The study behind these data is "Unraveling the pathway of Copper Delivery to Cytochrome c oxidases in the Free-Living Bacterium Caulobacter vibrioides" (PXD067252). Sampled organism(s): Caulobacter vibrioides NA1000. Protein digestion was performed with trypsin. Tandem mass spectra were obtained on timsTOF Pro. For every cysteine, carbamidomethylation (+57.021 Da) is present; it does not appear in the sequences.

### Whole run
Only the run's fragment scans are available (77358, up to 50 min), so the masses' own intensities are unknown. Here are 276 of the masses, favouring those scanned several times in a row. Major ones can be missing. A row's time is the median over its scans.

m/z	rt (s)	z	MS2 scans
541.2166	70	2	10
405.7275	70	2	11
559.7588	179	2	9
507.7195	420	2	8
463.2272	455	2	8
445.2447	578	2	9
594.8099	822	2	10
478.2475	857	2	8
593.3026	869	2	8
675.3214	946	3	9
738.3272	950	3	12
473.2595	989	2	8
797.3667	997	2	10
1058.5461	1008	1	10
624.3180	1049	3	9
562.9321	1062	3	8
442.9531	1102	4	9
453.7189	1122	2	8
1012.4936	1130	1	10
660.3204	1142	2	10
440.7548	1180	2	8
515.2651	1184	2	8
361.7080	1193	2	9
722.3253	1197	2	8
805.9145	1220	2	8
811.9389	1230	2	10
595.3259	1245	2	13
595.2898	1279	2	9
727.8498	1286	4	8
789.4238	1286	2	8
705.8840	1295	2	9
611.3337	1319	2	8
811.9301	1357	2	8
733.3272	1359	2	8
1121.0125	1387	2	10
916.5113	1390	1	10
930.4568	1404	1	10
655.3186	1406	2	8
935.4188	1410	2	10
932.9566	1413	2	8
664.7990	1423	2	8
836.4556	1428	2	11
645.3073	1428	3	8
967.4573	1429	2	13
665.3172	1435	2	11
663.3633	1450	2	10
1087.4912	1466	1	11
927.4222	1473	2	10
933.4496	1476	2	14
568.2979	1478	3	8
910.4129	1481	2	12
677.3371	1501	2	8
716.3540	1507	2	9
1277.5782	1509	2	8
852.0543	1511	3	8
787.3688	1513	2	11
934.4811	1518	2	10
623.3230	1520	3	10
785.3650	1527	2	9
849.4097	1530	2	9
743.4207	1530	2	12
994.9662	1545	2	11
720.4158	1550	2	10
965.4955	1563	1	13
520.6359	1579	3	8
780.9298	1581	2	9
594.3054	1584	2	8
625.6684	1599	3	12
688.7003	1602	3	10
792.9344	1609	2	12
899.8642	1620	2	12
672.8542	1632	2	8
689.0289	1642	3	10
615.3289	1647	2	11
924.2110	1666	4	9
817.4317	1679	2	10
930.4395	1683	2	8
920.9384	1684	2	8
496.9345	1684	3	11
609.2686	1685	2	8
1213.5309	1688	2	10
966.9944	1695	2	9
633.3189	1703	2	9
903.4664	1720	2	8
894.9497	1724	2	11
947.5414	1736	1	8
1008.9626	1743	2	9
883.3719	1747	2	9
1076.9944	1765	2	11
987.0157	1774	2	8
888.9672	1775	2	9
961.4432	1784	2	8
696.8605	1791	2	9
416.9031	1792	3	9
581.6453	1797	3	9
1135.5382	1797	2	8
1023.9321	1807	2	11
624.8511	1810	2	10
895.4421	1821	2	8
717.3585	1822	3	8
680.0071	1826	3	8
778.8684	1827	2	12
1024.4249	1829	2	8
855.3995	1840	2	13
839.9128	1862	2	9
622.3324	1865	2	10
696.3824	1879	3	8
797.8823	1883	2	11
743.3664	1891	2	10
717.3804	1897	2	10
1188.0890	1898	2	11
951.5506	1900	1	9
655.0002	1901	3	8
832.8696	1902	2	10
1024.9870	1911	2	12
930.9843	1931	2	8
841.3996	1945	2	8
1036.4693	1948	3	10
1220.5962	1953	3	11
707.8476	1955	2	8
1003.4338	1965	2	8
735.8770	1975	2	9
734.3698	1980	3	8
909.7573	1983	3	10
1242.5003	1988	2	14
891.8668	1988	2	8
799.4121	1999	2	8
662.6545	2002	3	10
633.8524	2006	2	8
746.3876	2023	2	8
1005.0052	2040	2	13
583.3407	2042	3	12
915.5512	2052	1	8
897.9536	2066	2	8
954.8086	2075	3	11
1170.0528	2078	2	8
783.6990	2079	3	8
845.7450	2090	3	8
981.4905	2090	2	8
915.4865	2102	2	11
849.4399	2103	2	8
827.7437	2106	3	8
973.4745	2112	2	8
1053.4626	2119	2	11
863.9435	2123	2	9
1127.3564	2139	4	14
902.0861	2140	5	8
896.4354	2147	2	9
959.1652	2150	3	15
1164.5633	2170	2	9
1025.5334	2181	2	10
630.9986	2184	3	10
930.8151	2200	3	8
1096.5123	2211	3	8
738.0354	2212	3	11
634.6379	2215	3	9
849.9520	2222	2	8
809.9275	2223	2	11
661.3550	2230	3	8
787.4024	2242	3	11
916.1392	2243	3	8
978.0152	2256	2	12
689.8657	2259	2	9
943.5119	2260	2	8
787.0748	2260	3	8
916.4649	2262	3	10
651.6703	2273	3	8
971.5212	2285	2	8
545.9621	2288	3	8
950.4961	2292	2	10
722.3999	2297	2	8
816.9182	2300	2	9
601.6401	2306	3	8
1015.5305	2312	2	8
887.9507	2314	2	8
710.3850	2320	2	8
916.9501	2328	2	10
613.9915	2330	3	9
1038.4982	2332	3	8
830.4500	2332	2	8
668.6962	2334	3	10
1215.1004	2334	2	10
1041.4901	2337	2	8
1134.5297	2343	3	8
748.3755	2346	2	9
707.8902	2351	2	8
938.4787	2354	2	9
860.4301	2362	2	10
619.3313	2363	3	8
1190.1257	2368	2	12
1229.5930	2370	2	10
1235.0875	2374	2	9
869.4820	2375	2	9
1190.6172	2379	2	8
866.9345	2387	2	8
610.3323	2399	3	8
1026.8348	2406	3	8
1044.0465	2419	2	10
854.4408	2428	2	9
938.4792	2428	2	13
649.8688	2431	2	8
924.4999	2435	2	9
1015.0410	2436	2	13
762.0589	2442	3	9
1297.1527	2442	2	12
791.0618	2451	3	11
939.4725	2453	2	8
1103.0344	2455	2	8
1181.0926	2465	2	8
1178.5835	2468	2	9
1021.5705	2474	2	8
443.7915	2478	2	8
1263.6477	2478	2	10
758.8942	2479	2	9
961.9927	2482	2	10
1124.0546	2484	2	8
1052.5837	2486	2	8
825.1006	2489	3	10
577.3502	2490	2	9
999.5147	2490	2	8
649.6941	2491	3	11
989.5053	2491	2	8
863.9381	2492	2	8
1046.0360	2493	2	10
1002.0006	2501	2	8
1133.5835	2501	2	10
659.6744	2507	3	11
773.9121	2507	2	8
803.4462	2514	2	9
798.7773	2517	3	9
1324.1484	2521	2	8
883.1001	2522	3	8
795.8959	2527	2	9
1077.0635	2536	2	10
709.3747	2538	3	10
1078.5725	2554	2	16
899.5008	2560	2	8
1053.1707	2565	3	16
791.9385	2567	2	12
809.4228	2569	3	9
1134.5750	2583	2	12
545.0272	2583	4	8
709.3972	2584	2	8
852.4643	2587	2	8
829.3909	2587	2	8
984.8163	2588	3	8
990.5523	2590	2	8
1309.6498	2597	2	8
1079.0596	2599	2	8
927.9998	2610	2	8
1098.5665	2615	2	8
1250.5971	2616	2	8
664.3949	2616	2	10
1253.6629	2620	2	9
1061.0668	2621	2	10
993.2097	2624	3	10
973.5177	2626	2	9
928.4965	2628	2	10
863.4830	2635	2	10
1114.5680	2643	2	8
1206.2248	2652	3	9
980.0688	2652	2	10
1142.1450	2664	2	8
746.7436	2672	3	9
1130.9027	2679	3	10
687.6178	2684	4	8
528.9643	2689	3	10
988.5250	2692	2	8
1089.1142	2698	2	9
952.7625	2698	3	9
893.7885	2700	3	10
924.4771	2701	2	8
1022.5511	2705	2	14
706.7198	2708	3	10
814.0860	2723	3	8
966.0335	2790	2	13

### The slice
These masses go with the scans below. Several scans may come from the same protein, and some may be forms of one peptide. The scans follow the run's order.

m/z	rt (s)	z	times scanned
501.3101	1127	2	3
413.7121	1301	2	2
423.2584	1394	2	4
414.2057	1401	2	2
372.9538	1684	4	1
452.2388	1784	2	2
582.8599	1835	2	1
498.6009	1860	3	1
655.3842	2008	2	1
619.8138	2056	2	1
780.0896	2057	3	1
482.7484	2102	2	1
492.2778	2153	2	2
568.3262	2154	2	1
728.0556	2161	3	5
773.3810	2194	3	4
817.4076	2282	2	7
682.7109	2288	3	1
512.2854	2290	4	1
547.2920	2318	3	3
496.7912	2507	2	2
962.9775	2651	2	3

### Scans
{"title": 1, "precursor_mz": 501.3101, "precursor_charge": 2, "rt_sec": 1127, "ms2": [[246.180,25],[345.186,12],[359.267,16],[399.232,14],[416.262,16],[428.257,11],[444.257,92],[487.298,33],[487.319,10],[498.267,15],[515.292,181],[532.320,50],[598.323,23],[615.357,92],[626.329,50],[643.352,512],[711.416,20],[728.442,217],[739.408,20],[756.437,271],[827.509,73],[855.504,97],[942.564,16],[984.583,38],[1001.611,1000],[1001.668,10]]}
Annotation:
y(2) +VK: 246.180
y(3) +I: 359.267
y(4) +Q: 487.319
b(3) +RST: 345.186
b(4) +V: 444.257
b(5) +A: 515.292
b(6) +Q: 643.352
b(7) +I: 756.437
b(8) +V: 855.504
b(8)^2: 428.257
y(8)-H2O: 827.509
b(5)-NH3: 498.267
b(6)-NH3: 626.329
b(7)-NH3: 739.408
a(4): 416.262
a(5): 487.298
a(6): 615.357
a(7): 728.442
p: 1001.611
Proposed peptide: RSTVAQIVK
Match confidence: very strong
Protein: ATP synthase subunit alpha (atpA, B8H5I2)

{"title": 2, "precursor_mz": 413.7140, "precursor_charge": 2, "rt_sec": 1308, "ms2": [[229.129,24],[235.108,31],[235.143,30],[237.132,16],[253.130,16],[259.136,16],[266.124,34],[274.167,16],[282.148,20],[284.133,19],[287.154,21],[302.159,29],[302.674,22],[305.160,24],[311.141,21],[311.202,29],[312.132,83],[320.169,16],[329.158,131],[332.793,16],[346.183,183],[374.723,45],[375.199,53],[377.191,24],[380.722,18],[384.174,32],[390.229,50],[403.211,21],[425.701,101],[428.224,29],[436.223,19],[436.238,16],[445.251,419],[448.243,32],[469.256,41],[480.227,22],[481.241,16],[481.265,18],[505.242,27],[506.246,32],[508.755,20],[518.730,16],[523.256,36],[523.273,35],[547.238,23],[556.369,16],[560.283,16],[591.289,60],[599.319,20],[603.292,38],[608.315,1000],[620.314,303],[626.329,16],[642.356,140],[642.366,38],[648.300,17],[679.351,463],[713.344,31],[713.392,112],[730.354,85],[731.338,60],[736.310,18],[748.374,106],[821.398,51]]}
Annotation:
y(3) +NGR: 346.183
y(4) +V: 445.251
y(5) +Y: 608.315
y(6) +A: 679.351
b(4): 481.241
y(3)-NH3: 329.158
y(4)-NH3: 428.224
y(5)-NH3: 591.289
int. AY: 235.108
Proposed peptide: FAYVNGR
Match confidence: very strong
Protein: Probable branched-chain-amino-acid aminotransferase (CCNA_01818, A0A0H3CAD9)

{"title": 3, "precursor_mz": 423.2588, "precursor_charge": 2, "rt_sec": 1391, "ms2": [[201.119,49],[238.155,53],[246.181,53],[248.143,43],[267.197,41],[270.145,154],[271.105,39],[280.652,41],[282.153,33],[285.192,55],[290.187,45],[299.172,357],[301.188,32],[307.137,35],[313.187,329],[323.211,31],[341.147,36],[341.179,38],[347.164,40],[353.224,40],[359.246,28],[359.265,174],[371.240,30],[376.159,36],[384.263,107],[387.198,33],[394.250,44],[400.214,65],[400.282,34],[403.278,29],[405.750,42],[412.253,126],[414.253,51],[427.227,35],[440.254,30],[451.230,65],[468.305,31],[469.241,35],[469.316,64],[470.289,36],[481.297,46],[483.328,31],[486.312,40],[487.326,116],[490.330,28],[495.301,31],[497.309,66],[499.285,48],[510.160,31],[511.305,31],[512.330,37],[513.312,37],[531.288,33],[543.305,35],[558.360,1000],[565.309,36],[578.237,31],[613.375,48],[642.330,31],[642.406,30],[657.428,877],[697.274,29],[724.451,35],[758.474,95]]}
Compared with scan 1, this peptide measures about 156.10 Da lighter. The peaks in common include scan 1's y(2), y(3) and y(4).
Annotation:
y(2) +VK: 246.181
y(3) +I: 359.265
y(4) +Q: 487.326
y(5) +A: 558.360
y(6) +V: 657.428
y(7) +T: 758.474
y(4)-H2O: 469.316
b(3)-H2O: 270.145
b(4)-H2O: 341.179
b(5)-H2O: 469.241
p-H2O^2: 414.253
int. VAQ: 299.172
int. AQI: 313.187
int. VAQI: 412.253
Proposed peptide: STVAQIVK
Match confidence: very strong
Protein: ATP synthase subunit alpha (atpA, B8H5I2)

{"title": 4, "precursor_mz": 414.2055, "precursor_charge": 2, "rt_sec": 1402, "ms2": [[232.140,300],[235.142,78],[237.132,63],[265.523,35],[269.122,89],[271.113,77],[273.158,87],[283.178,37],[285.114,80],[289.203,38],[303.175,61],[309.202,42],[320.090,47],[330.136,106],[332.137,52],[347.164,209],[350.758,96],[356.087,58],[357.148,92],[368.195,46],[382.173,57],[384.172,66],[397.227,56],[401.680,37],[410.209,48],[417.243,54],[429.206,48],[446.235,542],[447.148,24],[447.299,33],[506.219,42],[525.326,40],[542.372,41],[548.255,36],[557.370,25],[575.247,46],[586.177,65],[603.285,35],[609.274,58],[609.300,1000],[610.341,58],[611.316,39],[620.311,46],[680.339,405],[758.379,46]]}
Against scan 2, this peptide measures about 0.98 Da heavier. Shifted by that mass: that scan's y(3) to 347.164, y(4) to 446.235, y(5) to 609.300, y(6) to 680.339.
Annotation:
y(2) +GR: 232.140
y(3) +N(deam): 347.164
y(4) +V: 446.235
y(5) +Y: 609.300
y(6) +A: 680.339
b(3) +FAY: 382.173
y(3)-NH3: 330.136
y(4)-NH3: 429.206
Proposed peptide: FAYVN(deam)GR
Match confidence: very strong
Protein: Probable branched-chain-amino-acid aminotransferase (CCNA_01818, A0A0H3CAD9)

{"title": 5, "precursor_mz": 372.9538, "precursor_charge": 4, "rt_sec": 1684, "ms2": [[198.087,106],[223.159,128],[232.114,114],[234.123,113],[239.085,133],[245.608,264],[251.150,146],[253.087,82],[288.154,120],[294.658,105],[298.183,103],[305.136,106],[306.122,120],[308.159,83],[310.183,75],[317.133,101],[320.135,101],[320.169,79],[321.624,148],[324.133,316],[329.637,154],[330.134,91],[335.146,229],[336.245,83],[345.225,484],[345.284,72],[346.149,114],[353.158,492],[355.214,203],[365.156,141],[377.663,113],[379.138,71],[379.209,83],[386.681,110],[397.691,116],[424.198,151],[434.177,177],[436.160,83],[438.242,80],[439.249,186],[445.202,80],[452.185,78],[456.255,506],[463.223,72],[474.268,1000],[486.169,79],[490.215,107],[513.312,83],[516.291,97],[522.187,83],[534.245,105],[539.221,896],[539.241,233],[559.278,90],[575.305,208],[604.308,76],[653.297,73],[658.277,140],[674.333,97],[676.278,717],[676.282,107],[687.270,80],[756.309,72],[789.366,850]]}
Annotation:
y(3) +GIR: 345.225
y(4) +E: 474.268
b(2) +LH: 251.150
b(6): 674.333
b(7) +D: 789.366
y(4)-H2O: 456.255
b(3)-H2O: 320.169
int. HAD: 324.133
int. HSQ-H2O: 335.146
int. HSQ: 353.158
int. SQHA: 424.198
int. HSQH: 490.215
Proposed peptide: LHSQHADLLEGIR
Match confidence: strong
Protein: ATP synthase subunit alpha (atpA, B8H5I2)

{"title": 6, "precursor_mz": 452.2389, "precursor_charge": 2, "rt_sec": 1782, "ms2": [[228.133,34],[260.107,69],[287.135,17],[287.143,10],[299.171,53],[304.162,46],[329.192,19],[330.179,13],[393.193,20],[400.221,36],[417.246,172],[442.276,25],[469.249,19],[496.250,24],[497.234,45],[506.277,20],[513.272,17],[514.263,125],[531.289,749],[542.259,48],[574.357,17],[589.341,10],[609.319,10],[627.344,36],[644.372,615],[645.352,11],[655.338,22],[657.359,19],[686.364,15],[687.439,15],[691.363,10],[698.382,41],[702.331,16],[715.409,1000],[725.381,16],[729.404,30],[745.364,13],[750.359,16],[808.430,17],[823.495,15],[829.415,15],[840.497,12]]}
Annotation:
y(2) +ER: 304.162
y(3) +L: 417.246
y(4) +N: 531.289
y(5) +L: 644.372
y(6) +A: 715.409
b(3) +GMA: 260.107
y(2)-NH3: 287.135
y(3)-NH3: 400.221
y(4)-NH3: 514.263
y(5)-NH3: 627.344
y(6)-NH3: 698.382
int. LN: 228.133
int. ALN: 299.171
Proposed peptide: GMALNLER
Match confidence: very strong
Protein: ATP synthase subunit alpha (atpA, B8H5I2)

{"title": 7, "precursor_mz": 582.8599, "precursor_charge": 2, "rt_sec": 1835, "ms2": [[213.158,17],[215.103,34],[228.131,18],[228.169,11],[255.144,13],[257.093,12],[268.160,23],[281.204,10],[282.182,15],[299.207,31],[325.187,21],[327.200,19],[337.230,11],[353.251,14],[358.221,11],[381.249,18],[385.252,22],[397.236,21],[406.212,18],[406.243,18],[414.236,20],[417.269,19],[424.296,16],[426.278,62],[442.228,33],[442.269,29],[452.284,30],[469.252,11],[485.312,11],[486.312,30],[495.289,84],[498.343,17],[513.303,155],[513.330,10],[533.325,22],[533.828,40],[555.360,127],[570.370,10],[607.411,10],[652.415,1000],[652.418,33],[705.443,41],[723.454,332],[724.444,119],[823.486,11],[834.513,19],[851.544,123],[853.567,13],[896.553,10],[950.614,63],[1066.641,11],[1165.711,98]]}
Annotation:
y(3) +IPR: 385.252
y(4) +I: 498.343
y(5) +G: 555.360
y(6) +P: 652.415
y(7) +A: 723.454
y(8) +K: 851.544
y(8)^2: 426.278
y(9) +V: 950.614
y(10)^2 +D: 533.325
b(2) +VD: 215.103
b(4) +VK: 442.269
b(5) +A: 513.303
y(2)-NH3: 255.144
y(8)-NH3: 834.513
b(5)-H2O: 495.289
b(7)-H2O^2: 325.187
a(5): 485.312
int. VK: 228.169
int. VKA: 299.207
int. PGII: 381.249
int. DVKA: 414.236
Proposed peptide: VDVKAPGIIPR
Match confidence: very strong
Protein: ATP synthase subunit alpha (atpA, B8H5I2)

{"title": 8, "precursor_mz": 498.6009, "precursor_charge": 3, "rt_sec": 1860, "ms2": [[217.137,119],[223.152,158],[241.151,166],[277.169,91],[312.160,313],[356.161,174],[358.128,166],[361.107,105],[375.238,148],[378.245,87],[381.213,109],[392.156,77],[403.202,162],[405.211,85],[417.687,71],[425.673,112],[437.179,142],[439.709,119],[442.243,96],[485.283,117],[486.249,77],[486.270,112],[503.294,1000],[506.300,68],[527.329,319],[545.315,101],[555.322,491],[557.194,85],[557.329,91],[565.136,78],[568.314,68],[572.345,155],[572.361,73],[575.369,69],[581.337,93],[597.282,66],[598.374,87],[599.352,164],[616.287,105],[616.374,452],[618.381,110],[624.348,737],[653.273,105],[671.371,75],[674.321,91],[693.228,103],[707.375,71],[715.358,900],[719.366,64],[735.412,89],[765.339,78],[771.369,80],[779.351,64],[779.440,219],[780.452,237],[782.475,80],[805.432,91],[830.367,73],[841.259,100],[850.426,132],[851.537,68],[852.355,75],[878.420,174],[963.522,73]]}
Annotation:
y(3) +VTR: 375.238
y(4) +Q: 503.294
y(5) +L: 616.374
y(6) +Y: 779.440
b(4): 442.243
b(5) +L: 555.322
b(6) +C: 715.358
b(7) +Y: 878.420
b(7)^2: 439.709
y(4)-H2O: 485.283
y(4)-NH3: 486.270
y(5)-H2O: 598.374
y(5)-NH3: 599.352
y(6)-H2O^2: 381.213
a(5): 527.329
a(7): 850.426
int. YLQ: 405.211
Proposed peptide: VREGLCYLQVTR
Match confidence: very strong
Protein: Probable branched-chain-amino-acid aminotransferase (CCNA_01818, A0A0H3CAD9)

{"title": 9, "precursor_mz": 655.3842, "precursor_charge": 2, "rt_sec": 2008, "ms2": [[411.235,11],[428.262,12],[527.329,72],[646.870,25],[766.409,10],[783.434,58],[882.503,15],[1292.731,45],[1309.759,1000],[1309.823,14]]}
Annotation:
y(4): 428.262
y(5) +V: 527.329
b(7): 783.434
b(8) +V: 882.503
y(4)-NH3: 411.235
b(7)-NH3: 766.409
p-NH3^2: 646.870
p: 1309.759
Proposed peptide: RLGEIVDVPVGR
Match confidence: weak
Protein: ATP synthase subunit alpha (atpA, B8H5I2), if the peptide is right

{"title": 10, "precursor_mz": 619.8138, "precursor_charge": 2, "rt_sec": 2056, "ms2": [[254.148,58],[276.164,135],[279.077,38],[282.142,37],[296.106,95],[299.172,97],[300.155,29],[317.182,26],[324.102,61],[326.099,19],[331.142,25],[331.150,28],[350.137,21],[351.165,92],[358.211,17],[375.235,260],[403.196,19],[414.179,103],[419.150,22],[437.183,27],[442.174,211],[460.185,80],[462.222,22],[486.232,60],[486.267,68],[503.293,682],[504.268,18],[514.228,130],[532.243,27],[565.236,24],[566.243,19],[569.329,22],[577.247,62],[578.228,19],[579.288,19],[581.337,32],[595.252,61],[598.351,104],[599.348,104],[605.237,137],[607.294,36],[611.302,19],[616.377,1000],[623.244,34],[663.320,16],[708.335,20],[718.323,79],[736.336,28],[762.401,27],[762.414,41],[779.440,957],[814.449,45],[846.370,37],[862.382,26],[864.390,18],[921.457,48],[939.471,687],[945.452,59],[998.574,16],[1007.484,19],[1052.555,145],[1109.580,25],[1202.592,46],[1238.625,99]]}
Relative to scan 8, the neutral mass is about 255.17 Da lighter. Shared peaks include scan 8's y(3), y(4), y(5) and y(6). Shifted by that mass: that scan's b(5) to 300.155 (b(3) here), b(6) to 460.185 (b(4) here), b(7) to 623.244 (b(5) here).
Annotation:
y(2) +TR: 276.164
y(3) +V: 375.235
y(4) +Q: 503.293
y(5) +L: 616.377
y(6) +Y: 779.440
y(7) +C: 939.471
y(8) +L: 1052.555
y(9) +G: 1109.580
b(3) +EGL: 300.155
b(4) +C: 460.185
b(5) +Y: 623.244
b(6) +L: 736.336
b(7) +Q: 864.390
y(3)-NH3: 358.211
y(4)-NH3: 486.267
y(5)-NH3: 599.348
y(6)-NH3: 762.414
y(7)-H2O: 921.457
b(3)-H2O: 282.142
b(4)-H2O: 442.174
b(5)-H2O: 605.237
b(6)-H2O: 718.323
b(8)-H2O: 945.452
a(5): 595.252
a(6): 708.335
p-NH3^2: 611.302
p: 1238.625
int. CY-CO: 296.106
int. CY: 324.102
int. GLC: 331.142
int. LCY: 437.183
Proposed peptide: EGLCYLQVTR
Match confidence: very strong
Protein: Probable branched-chain-amino-acid aminotransferase (CCNA_01818, A0A0H3CAD9)

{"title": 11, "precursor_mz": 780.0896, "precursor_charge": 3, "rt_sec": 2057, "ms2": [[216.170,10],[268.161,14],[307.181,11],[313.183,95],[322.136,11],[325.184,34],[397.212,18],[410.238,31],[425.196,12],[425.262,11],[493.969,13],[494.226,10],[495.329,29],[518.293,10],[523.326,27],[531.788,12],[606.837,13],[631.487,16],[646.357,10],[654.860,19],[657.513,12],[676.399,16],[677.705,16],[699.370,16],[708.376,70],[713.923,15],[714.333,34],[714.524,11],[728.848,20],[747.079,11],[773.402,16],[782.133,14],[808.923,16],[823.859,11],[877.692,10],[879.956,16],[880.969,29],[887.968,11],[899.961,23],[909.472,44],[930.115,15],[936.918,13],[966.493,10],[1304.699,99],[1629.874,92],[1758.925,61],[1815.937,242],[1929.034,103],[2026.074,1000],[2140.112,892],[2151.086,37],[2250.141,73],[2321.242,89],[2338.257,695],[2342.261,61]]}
Annotation:
y(8)^2: 531.788
y(11) +GKG: 1304.699
y(14) +PID: 1629.874
y(15) +E: 1758.925
y(15)^2: 879.956
y(16) +G: 1815.937
y(17) +L: 1929.034
y(18) +P: 2026.074
y(19) +N: 2140.112
b(3) +VVN: 313.183
b(4) +P: 410.238
b(5) +L: 523.326
y(16)-NH3^2: 899.961
b(17)-NH3^2: 880.969
a(5): 495.329
p: 2338.257
Proposed peptide: VVNPLGEPIDGKGPIQYTERR
Match confidence: strong
Protein: ATP synthase subunit alpha (atpA, B8H5I2)

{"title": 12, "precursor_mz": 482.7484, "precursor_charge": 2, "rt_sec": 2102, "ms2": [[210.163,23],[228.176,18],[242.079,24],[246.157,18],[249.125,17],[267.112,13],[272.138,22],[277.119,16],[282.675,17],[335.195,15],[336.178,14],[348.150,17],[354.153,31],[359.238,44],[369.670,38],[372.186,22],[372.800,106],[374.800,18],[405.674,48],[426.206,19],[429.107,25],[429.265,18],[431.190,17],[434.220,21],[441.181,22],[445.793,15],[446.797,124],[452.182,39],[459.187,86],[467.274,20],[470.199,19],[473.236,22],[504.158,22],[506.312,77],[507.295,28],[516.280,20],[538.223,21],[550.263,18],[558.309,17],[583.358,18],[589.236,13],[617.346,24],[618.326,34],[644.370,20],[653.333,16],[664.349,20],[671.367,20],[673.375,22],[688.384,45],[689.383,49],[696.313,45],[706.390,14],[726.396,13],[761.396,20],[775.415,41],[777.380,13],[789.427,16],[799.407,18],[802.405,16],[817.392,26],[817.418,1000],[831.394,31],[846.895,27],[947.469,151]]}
Annotation:
y(2) +AR: 246.157
y(3) +L: 359.238
y(4) +F: 506.312
y(5) +E(-h2o): 617.346
y(6) +A: 688.384
y(7) +E: 817.418
b(2) +FE: 277.119
b(3) +A: 348.150
b(4) +E(-h2o): 459.187
y(6)-NH3^2: 336.178
y(7)-H2O: 799.407
b(4)-H2O: 441.181
a(2): 249.125
Proposed peptide: FEAE(-h2o)FLAR
Match confidence: moderate
Runners-up: FE(-h2o)AEFLAR - very weak
The site of the modification is ambiguous.
Protein: ATP synthase subunit alpha (atpA, B8H5I2)

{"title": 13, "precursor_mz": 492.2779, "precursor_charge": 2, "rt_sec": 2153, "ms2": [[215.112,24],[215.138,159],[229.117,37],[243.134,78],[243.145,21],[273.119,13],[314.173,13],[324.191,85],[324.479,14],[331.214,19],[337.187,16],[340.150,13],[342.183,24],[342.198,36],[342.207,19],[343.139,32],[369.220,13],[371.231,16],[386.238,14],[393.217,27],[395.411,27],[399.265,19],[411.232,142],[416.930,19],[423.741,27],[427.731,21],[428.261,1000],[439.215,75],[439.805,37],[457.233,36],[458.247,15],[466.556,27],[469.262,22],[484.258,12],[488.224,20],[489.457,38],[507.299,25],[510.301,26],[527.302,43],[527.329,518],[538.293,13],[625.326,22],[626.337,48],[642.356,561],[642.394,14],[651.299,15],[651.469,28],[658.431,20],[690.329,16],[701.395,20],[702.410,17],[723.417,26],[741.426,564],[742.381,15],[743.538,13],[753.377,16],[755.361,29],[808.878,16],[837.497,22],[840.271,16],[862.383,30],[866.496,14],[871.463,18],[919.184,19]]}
Annotation:
y(3) +VGR: 331.214
y(4) +P: 428.261
y(5) +V: 527.329
y(6) +D: 642.356
y(7) +V: 741.426
b(2) +EI: 243.134
b(3) +V: 342.207
b(4) +D: 457.233
y(2)-NH3: 215.112
y(4)-NH3: 411.232
y(5)-NH3: 510.301
y(6)-NH3: 625.326
y(7)-H2O: 723.417
y(8)-NH3: 837.497
b(3)-H2O: 324.191
b(4)-H2O: 439.215
b(5)-H2O: 538.293
a(2): 215.138
int. VDV: 314.173
Proposed peptide: EIVDVPVGR
Match confidence: very strong
Protein: ATP synthase subunit alpha (atpA, B8H5I2)

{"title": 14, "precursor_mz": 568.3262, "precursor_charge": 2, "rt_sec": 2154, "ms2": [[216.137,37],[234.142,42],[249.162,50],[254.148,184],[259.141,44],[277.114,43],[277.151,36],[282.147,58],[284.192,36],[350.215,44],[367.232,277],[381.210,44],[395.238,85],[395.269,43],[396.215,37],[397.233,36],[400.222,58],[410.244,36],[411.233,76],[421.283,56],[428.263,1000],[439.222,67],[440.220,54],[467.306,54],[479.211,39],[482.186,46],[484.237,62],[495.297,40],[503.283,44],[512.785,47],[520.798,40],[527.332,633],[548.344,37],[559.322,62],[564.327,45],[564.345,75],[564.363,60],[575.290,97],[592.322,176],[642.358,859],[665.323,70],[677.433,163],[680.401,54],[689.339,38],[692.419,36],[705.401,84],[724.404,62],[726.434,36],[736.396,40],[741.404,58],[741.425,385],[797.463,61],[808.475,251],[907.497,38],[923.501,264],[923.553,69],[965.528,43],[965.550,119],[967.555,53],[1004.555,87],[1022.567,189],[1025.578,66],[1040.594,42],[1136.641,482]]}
Annotation: -
Proposed peptide: no confident match

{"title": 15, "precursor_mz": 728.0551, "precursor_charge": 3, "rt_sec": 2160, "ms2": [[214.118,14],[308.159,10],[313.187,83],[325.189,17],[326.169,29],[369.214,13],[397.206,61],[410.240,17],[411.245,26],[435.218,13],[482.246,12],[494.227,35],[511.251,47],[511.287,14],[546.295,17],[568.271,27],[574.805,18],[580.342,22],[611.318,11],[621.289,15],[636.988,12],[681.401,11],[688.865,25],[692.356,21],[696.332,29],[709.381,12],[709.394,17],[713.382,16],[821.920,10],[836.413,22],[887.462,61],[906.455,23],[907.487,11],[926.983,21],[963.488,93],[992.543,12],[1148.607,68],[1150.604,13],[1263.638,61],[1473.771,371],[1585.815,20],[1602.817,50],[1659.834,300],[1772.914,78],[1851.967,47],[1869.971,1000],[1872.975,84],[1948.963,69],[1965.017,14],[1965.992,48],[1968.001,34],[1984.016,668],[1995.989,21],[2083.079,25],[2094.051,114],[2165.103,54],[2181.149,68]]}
Compared with scan 11, this peptide measures about 156.10 Da lighter. The peaks in common include that scan's b(3) and b(4). Shifted by that mass: scan 11's y(11) to 1148.607 (y(10) here), y(14) to 1473.771 (y(13) here), y(15) to 1602.817 (y(14) here), y(16) to 1659.834 (y(15) here), y(17) to 1772.914 (y(16) here).
Annotation:
y(4): 568.271
y(5) +Q: 696.332
y(8) +GPI: 963.488
y(8)^2: 482.246
y(9)^2 +K: 546.295
y(10) +G: 1148.607
y(10)^2: 574.805
y(11) +D: 1263.638
y(12)^2 +I: 688.865
y(13) +P: 1473.771
y(14) +E: 1602.817
y(15) +G: 1659.834
y(16) +L: 1772.914
y(17) +P: 1869.971
y(18) +N: 1984.016
y(19) +V: 2083.079
b(3) +VVN: 313.187
b(4) +P: 410.240
b(6) +LG: 580.342
b(7) +E: 709.394
y(17)-H2O: 1851.967
y(17)-NH3^2: 926.983
y(18)-H2O: 1965.992
b(7)-NH3: 692.356
int. VN: 214.118
int. NPL: 325.189
int. PID: 326.169
int. PLGE: 397.206
int. PIDGK: 511.287
Proposed peptide: VVNPLGEPIDGKGPIQYTER
Match confidence: very strong
Protein: ATP synthase subunit alpha (atpA, B8H5I2)

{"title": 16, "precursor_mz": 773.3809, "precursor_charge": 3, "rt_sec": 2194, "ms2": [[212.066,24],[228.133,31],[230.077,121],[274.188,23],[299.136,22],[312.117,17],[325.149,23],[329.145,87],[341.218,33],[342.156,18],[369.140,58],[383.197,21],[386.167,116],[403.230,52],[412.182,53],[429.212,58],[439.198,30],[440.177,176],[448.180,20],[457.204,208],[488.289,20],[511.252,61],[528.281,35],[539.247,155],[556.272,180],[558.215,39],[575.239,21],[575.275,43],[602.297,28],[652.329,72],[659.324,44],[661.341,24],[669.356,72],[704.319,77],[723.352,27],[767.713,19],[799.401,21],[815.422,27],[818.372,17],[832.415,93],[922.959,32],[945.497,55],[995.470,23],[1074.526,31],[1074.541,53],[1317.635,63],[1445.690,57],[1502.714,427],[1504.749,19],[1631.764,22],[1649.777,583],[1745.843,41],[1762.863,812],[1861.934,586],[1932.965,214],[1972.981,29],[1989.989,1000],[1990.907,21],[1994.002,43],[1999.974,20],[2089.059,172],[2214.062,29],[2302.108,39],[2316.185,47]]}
Annotation:
y(2) +VR: 274.188
y(3) +E: 403.230
y(5) +GD: 575.275
y(6) +E: 704.319
y(7) +K: 832.415
y(8) +I: 945.497
y(9) +E: 1074.541
y(11) +DQ: 1317.635
y(11)^2: 659.324
y(12) +Q: 1445.690
y(12)^2: 723.352
y(13) +G: 1502.714
y(14) +F: 1649.777
y(15) +I: 1762.863
y(16) +V: 1861.934
y(17) +A: 1932.965
y(18) +G: 1989.989
y(19) +V: 2089.059
b(2) +DN: 230.077
b(3) +V: 329.145
b(4) +G: 386.167
b(5) +A: 457.204
b(6) +V: 556.272
b(7) +I: 669.356
y(14)-H2O: 1631.764
y(15)-NH3: 1745.843
y(16)-NH3^2: 922.959
y(18)-NH3: 1972.981
b(2)-H2O: 212.066
b(3)-NH3: 312.117
b(4)-NH3: 369.140
b(5)-H2O: 439.198
b(5)-NH3: 440.177
b(6)-NH3: 539.247
b(7)-NH3: 652.329
b(8)-NH3: 799.401
a(5): 429.212
a(6): 528.281
p-NH3^3: 767.713
int. VGA: 228.133
int. GAVI: 341.218
int. FGQD: 448.180
Proposed peptide: DNVGAVIFGQDQEIKEGDEVR
Match confidence: very strong
Protein: ATP synthase subunit alpha (atpA, B8H5I2)

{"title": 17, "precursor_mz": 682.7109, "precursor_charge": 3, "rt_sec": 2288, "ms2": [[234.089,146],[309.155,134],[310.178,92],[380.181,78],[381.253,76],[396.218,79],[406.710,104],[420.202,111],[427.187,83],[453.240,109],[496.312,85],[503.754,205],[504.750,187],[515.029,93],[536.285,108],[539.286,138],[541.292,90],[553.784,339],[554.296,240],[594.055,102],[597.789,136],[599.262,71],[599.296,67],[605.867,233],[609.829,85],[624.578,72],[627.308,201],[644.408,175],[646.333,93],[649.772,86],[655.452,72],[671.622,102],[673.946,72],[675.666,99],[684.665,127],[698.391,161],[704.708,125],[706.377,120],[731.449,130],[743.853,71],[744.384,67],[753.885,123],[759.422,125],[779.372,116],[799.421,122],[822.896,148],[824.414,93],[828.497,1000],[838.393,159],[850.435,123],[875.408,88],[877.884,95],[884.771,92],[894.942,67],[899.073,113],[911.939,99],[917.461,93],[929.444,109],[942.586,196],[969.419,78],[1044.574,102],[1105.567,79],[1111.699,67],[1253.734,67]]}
Annotation:
y(6): 644.408
y(7) +S: 731.449
y(8) +P: 828.497
y(11) +AVL: 1111.699
b(5): 627.308
b(7) +PN: 838.393
b(9)^2 +PA: 503.754
b(10) +V: 1105.567
b(11)^2 +L: 609.829
b(8)-H2O: 917.461
int. PAVL: 381.253
Proposed peptide: RDHAFPNPAVLPSVVVTAR
Match confidence: strong
Protein: Probable branched-chain-amino-acid aminotransferase (CCNA_01818, A0A0H3CAD9)

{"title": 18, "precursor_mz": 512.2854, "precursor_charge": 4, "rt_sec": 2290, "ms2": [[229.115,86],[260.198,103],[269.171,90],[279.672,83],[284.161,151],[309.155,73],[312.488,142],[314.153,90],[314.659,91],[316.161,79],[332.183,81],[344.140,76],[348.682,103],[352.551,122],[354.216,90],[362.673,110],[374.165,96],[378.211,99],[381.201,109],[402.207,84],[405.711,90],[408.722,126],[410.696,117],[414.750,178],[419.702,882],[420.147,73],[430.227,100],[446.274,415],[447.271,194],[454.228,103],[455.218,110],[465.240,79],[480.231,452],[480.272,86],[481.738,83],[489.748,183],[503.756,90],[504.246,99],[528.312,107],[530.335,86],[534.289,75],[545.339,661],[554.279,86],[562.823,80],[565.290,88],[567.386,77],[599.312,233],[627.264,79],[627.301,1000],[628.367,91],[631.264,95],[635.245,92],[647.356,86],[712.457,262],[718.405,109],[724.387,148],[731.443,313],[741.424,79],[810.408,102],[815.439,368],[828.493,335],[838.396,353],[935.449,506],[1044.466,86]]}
Same neutral mass as scan 17, in a different charge state and at about the same time. Shared peaks include scan 17's b(5), b(7), y(7) and y(8).
Annotation:
y(4): 446.274
y(5) +V: 545.339
y(7) +SV: 731.443
y(8) +P: 828.493
y(8)^2: 414.750
b(4): 480.231
b(5) +F: 627.301
b(5)^2: 314.153
b(7) +PN: 838.396
b(7)^2: 419.702
b(8) +P: 935.449
b(8)^3: 312.488
b(15)^3: 534.289
y(5)-NH3: 528.312
b(7)-H2O^2: 410.696
a(3): 381.201
int. PSV: 284.161
int. PNP: 309.155
Proposed peptide: RDHAFPNPAVLPSVVVTAR
Match confidence: very strong
Protein: Probable branched-chain-amino-acid aminotransferase (CCNA_01818, A0A0H3CAD9)

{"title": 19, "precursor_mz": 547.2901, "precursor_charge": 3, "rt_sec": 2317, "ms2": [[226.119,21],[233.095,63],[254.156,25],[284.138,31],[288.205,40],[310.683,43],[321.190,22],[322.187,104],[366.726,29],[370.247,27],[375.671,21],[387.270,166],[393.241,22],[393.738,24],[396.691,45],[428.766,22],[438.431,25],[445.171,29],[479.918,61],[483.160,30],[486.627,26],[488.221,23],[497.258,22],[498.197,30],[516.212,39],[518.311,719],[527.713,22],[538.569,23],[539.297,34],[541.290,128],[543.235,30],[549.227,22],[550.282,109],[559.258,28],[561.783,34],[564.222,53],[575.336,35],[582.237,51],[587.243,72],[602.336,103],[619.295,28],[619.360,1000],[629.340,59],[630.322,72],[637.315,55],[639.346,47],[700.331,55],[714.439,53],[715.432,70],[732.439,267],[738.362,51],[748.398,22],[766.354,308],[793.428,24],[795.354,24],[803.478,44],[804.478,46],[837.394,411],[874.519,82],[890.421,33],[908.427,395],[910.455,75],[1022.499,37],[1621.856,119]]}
Annotation:
y(2) +LR: 288.205
y(3) +V: 387.270
y(4) +M: 518.311
y(5) +T: 619.360
y(6) +L: 732.439
y(6)^2: 366.726
y(7) +A: 803.478
y(8) +A: 874.519
b(3) +IAH: 322.187
b(5) +PM: 550.282
b(6) +S: 637.315
b(7) +E: 766.354
b(8) +A: 837.394
b(9) +A: 908.427
b(11)^2 +LT: 561.783
y(3)-NH3: 370.247
y(5)-NH3: 602.336
y(6)-H2O: 714.439
y(7)-H2O^2: 393.241
b(6)-H2O: 619.295
b(9)-H2O: 890.421
a(7): 738.362
p-H2O^3: 541.290
int. TM: 233.095
int. PMSE: 445.171
int. PMSEA: 516.212
y(7)+i: 804.478
Proposed peptide: IAHPMSEAALTMVLR
Match confidence: strong
Protein: Probable branched-chain-amino-acid aminotransferase (CCNA_01818, A0A0H3CAD9)

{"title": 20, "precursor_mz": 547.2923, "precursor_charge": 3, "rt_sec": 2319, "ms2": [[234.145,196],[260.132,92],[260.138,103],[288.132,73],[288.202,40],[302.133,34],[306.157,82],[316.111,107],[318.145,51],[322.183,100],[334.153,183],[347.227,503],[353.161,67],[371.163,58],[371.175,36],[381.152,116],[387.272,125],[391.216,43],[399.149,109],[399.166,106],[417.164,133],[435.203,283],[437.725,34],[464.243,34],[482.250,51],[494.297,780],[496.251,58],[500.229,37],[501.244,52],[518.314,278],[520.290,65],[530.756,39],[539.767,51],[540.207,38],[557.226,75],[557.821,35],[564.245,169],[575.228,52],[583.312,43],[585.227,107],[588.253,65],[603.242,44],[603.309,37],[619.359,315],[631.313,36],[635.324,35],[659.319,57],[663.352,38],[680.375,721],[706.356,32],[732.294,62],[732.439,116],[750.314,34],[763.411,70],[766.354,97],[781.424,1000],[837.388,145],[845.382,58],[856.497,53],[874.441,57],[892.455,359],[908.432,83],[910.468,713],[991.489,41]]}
Same precursor as scan 19 and at about the same time. Shared peaks include that scan's b(7), b(8), b(9), y(2), y(3), y(4), y(5) and y(6).
Annotation:
y(2) +LR: 288.202
y(3) +V: 387.272
y(4) +M: 518.314
y(5) +T: 619.359
y(6) +L: 732.439
b(3) +IAH: 322.183
b(7): 766.354
b(8) +A: 837.388
b(9) +A: 908.432
y(8)-H2O: 856.497
Proposed peptide: IAHPMSEAALTMVLR
Match confidence: very strong
Protein: Probable branched-chain-amino-acid aminotransferase (CCNA_01818, A0A0H3CAD9)

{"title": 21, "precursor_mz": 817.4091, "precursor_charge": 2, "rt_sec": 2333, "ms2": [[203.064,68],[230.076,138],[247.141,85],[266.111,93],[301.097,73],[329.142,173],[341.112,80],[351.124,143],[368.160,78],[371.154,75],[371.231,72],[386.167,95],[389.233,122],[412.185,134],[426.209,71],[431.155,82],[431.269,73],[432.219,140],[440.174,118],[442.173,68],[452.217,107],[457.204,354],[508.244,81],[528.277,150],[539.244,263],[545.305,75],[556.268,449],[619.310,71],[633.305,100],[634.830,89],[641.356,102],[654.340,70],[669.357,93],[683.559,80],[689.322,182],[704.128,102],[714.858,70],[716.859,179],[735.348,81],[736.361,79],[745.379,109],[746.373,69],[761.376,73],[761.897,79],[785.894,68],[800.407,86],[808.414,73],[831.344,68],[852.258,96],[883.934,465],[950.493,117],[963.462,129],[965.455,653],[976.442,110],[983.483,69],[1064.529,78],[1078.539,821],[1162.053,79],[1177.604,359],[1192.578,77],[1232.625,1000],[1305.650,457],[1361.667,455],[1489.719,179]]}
Relative to scan 16, the neutral mass is about 684.32 Da lighter. Recurring here: scan 16's b(2), b(3), b(4), b(5), b(6) and b(7). Moved by the same mass: that scan's y(11) to 633.305 (y(5) here), y(12) to 761.376 (y(6) here), y(14) to 965.455 (y(8) here), y(15) to 1078.539 (y(9) here), y(16) to 1177.604 (y(10) here).
Annotation:
y(3) +EIK: 389.233
y(5) +DQ(deam): 633.305
y(6) +Q: 761.376
y(8) +FG: 965.455
y(9) +I: 1078.539
y(10) +V: 1177.604
y(12) +GA: 1305.650
b(2) +DN: 230.076
b(3) +V: 329.142
b(4) +G: 386.167
b(5) +A: 457.204
b(6) +V: 556.268
b(7) +I: 669.357
y(3)-H2O: 371.231
b(4)-H2O: 368.160
b(5)-NH3: 440.174
b(6)-NH3: 539.244
b(10)-H2O: 983.483
a(6): 528.277
a(7): 641.356
p-H2O^2: 808.414
Proposed peptide: DNVGAVIFGQDQ(deam)EIK
Match confidence: strong
Protein: ATP synthase subunit alpha (atpA, B8H5I2)

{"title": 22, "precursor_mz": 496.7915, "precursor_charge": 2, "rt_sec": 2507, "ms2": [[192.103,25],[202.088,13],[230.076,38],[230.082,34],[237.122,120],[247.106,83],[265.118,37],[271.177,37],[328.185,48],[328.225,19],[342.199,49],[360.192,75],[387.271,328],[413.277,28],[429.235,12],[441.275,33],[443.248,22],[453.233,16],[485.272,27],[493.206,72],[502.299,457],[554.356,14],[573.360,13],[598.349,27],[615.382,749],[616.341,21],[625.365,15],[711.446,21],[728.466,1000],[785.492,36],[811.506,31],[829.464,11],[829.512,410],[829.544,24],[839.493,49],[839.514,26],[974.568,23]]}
Annotation:
y(3) +VIR: 387.271
y(4) +D: 502.299
y(5) +L: 615.382
y(6) +L: 728.466
y(7) +T: 829.512
b(2) +YT: 265.118
y(2)-NH3: 271.177
y(4)-NH3: 485.272
y(6)-NH3: 711.446
y(7)-H2O: 811.506
b(2)-H2O: 247.106
b(3)-H2O: 360.192
a(2): 237.122
int. LDV: 328.185
int. TLL: 328.225
int. LLD: 342.199
int. TLLD: 443.248
Proposed peptide: YTLLDVIR
Match confidence: very strong
Protein: Probable branched-chain-amino-acid aminotransferase (CCNA_01818, A0A0H3CAD9)

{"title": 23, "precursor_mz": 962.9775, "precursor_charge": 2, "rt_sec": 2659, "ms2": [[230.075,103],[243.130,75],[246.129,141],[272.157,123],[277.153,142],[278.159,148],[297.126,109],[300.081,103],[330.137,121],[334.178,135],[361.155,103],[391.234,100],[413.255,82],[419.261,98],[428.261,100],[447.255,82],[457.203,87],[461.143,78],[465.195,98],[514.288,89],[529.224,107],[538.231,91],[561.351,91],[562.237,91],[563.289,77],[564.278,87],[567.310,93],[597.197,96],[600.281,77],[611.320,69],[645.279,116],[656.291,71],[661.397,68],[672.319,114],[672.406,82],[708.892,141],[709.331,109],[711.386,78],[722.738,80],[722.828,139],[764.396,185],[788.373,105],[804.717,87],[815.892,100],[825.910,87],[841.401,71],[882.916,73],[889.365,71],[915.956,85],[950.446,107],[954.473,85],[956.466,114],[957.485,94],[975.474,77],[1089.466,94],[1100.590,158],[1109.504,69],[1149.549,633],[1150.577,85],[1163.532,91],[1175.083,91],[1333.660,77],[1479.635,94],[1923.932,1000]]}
Annotation:
y(3) +FPK: 391.234
y(6) +MLE: 764.396
y(8) +GE: 950.446
y(10) +QA: 1149.549
b(2) +IY: 277.153
b(3) +G: 334.178
b(4) +L: 447.255
b(9): 975.474
y(15)-H2O^2: 815.892
b(9)-H2O: 957.485
a(4): 419.261
p-NH3^2: 954.473
Proposed peptide: IYGLDN(deam)VQAGEMLEFPK
Match confidence: very weak
Runners-up: IYGLDNVQAGEMLEFPK at M+1 - very weak
Deamidation and a 13C precursor both add about 1 Da.
Protein: ATP synthase subunit alpha (atpA, B8H5I2), if the peptide is right

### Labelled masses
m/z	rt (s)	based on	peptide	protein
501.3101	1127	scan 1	RSTVAQIVK	atpA
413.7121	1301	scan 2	FAYVNGR	Probable branched-chain-amino-acid aminotransferase (A0A0H3CAD9)
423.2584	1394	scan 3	STVAQIVK	atpA
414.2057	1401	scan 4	FAYVN(deam)GR	Probable branched-chain-amino-acid aminotransferase (A0A0H3CAD9)
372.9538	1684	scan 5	LHSQHADLLEGIR	atpA
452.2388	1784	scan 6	GMALNLER	atpA
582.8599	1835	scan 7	VDVKAPGIIPR	atpA
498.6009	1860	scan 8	VREGLCYLQVTR	Probable branched-chain-amino-acid aminotransferase (A0A0H3CAD9)
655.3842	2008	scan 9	RLGEIVDVPVGR (uncertain)	atpA, if the peptide is right
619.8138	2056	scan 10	EGLCYLQVTR	Probable branched-chain-amino-acid aminotransferase (A0A0H3CAD9)
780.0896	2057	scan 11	VVNPLGEPIDGKGPIQYTERR	atpA
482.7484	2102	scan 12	FEAE(-h2o)FLAR (site uncertain)	atpA
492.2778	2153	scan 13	EIVDVPVGR	atpA
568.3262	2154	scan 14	not assigned	-
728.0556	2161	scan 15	VVNPLGEPIDGKGPIQYTER	atpA
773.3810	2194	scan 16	DNVGAVIFGQDQEIKEGDEVR	atpA
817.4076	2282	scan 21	DNVGAVIFGQDQ(deam)EIK	atpA
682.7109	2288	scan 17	RDHAFPNPAVLPSVVVTAR	Probable branched-chain-amino-acid aminotransferase (A0A0H3CAD9)
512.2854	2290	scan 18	RDHAFPNPAVLPSVVVTAR	Probable branched-chain-amino-acid aminotransferase (A0A0H3CAD9)
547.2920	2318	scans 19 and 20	IAHPMSEAALTMVLR	Probable branched-chain-amino-acid aminotransferase (A0A0H3CAD9)
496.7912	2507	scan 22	YTLLDVIR	Probable branched-chain-amino-acid aminotransferase (A0A0H3CAD9)
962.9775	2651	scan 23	IYGLDN(deam)VQAGEMLEFPK (only a guess)	atpA, if the peptide is right

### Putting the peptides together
- Scans 1, 3, 5, 6, 7, 11, 12, 13, 15, 16 and 21: 11 peptides of ATP synthase subunit alpha (atpA, B8H5I2). These scans cover residues 62-90, 94-102, 108-128, 130-140, 211-219 and 465-485 of its 510 residues. Scans 9 and 23 may belong here too.
- Scans 2, 4, 8, 10, 17, 18, 19, 20 and 22: 6 peptides of Probable branched-chain-amino-acid aminotransferase (CCNA_01818, A0A0H3CAD9). These scans cover residues 4-10, 62-76, 84-95, 100-118 and 213-220 of its 287 residues.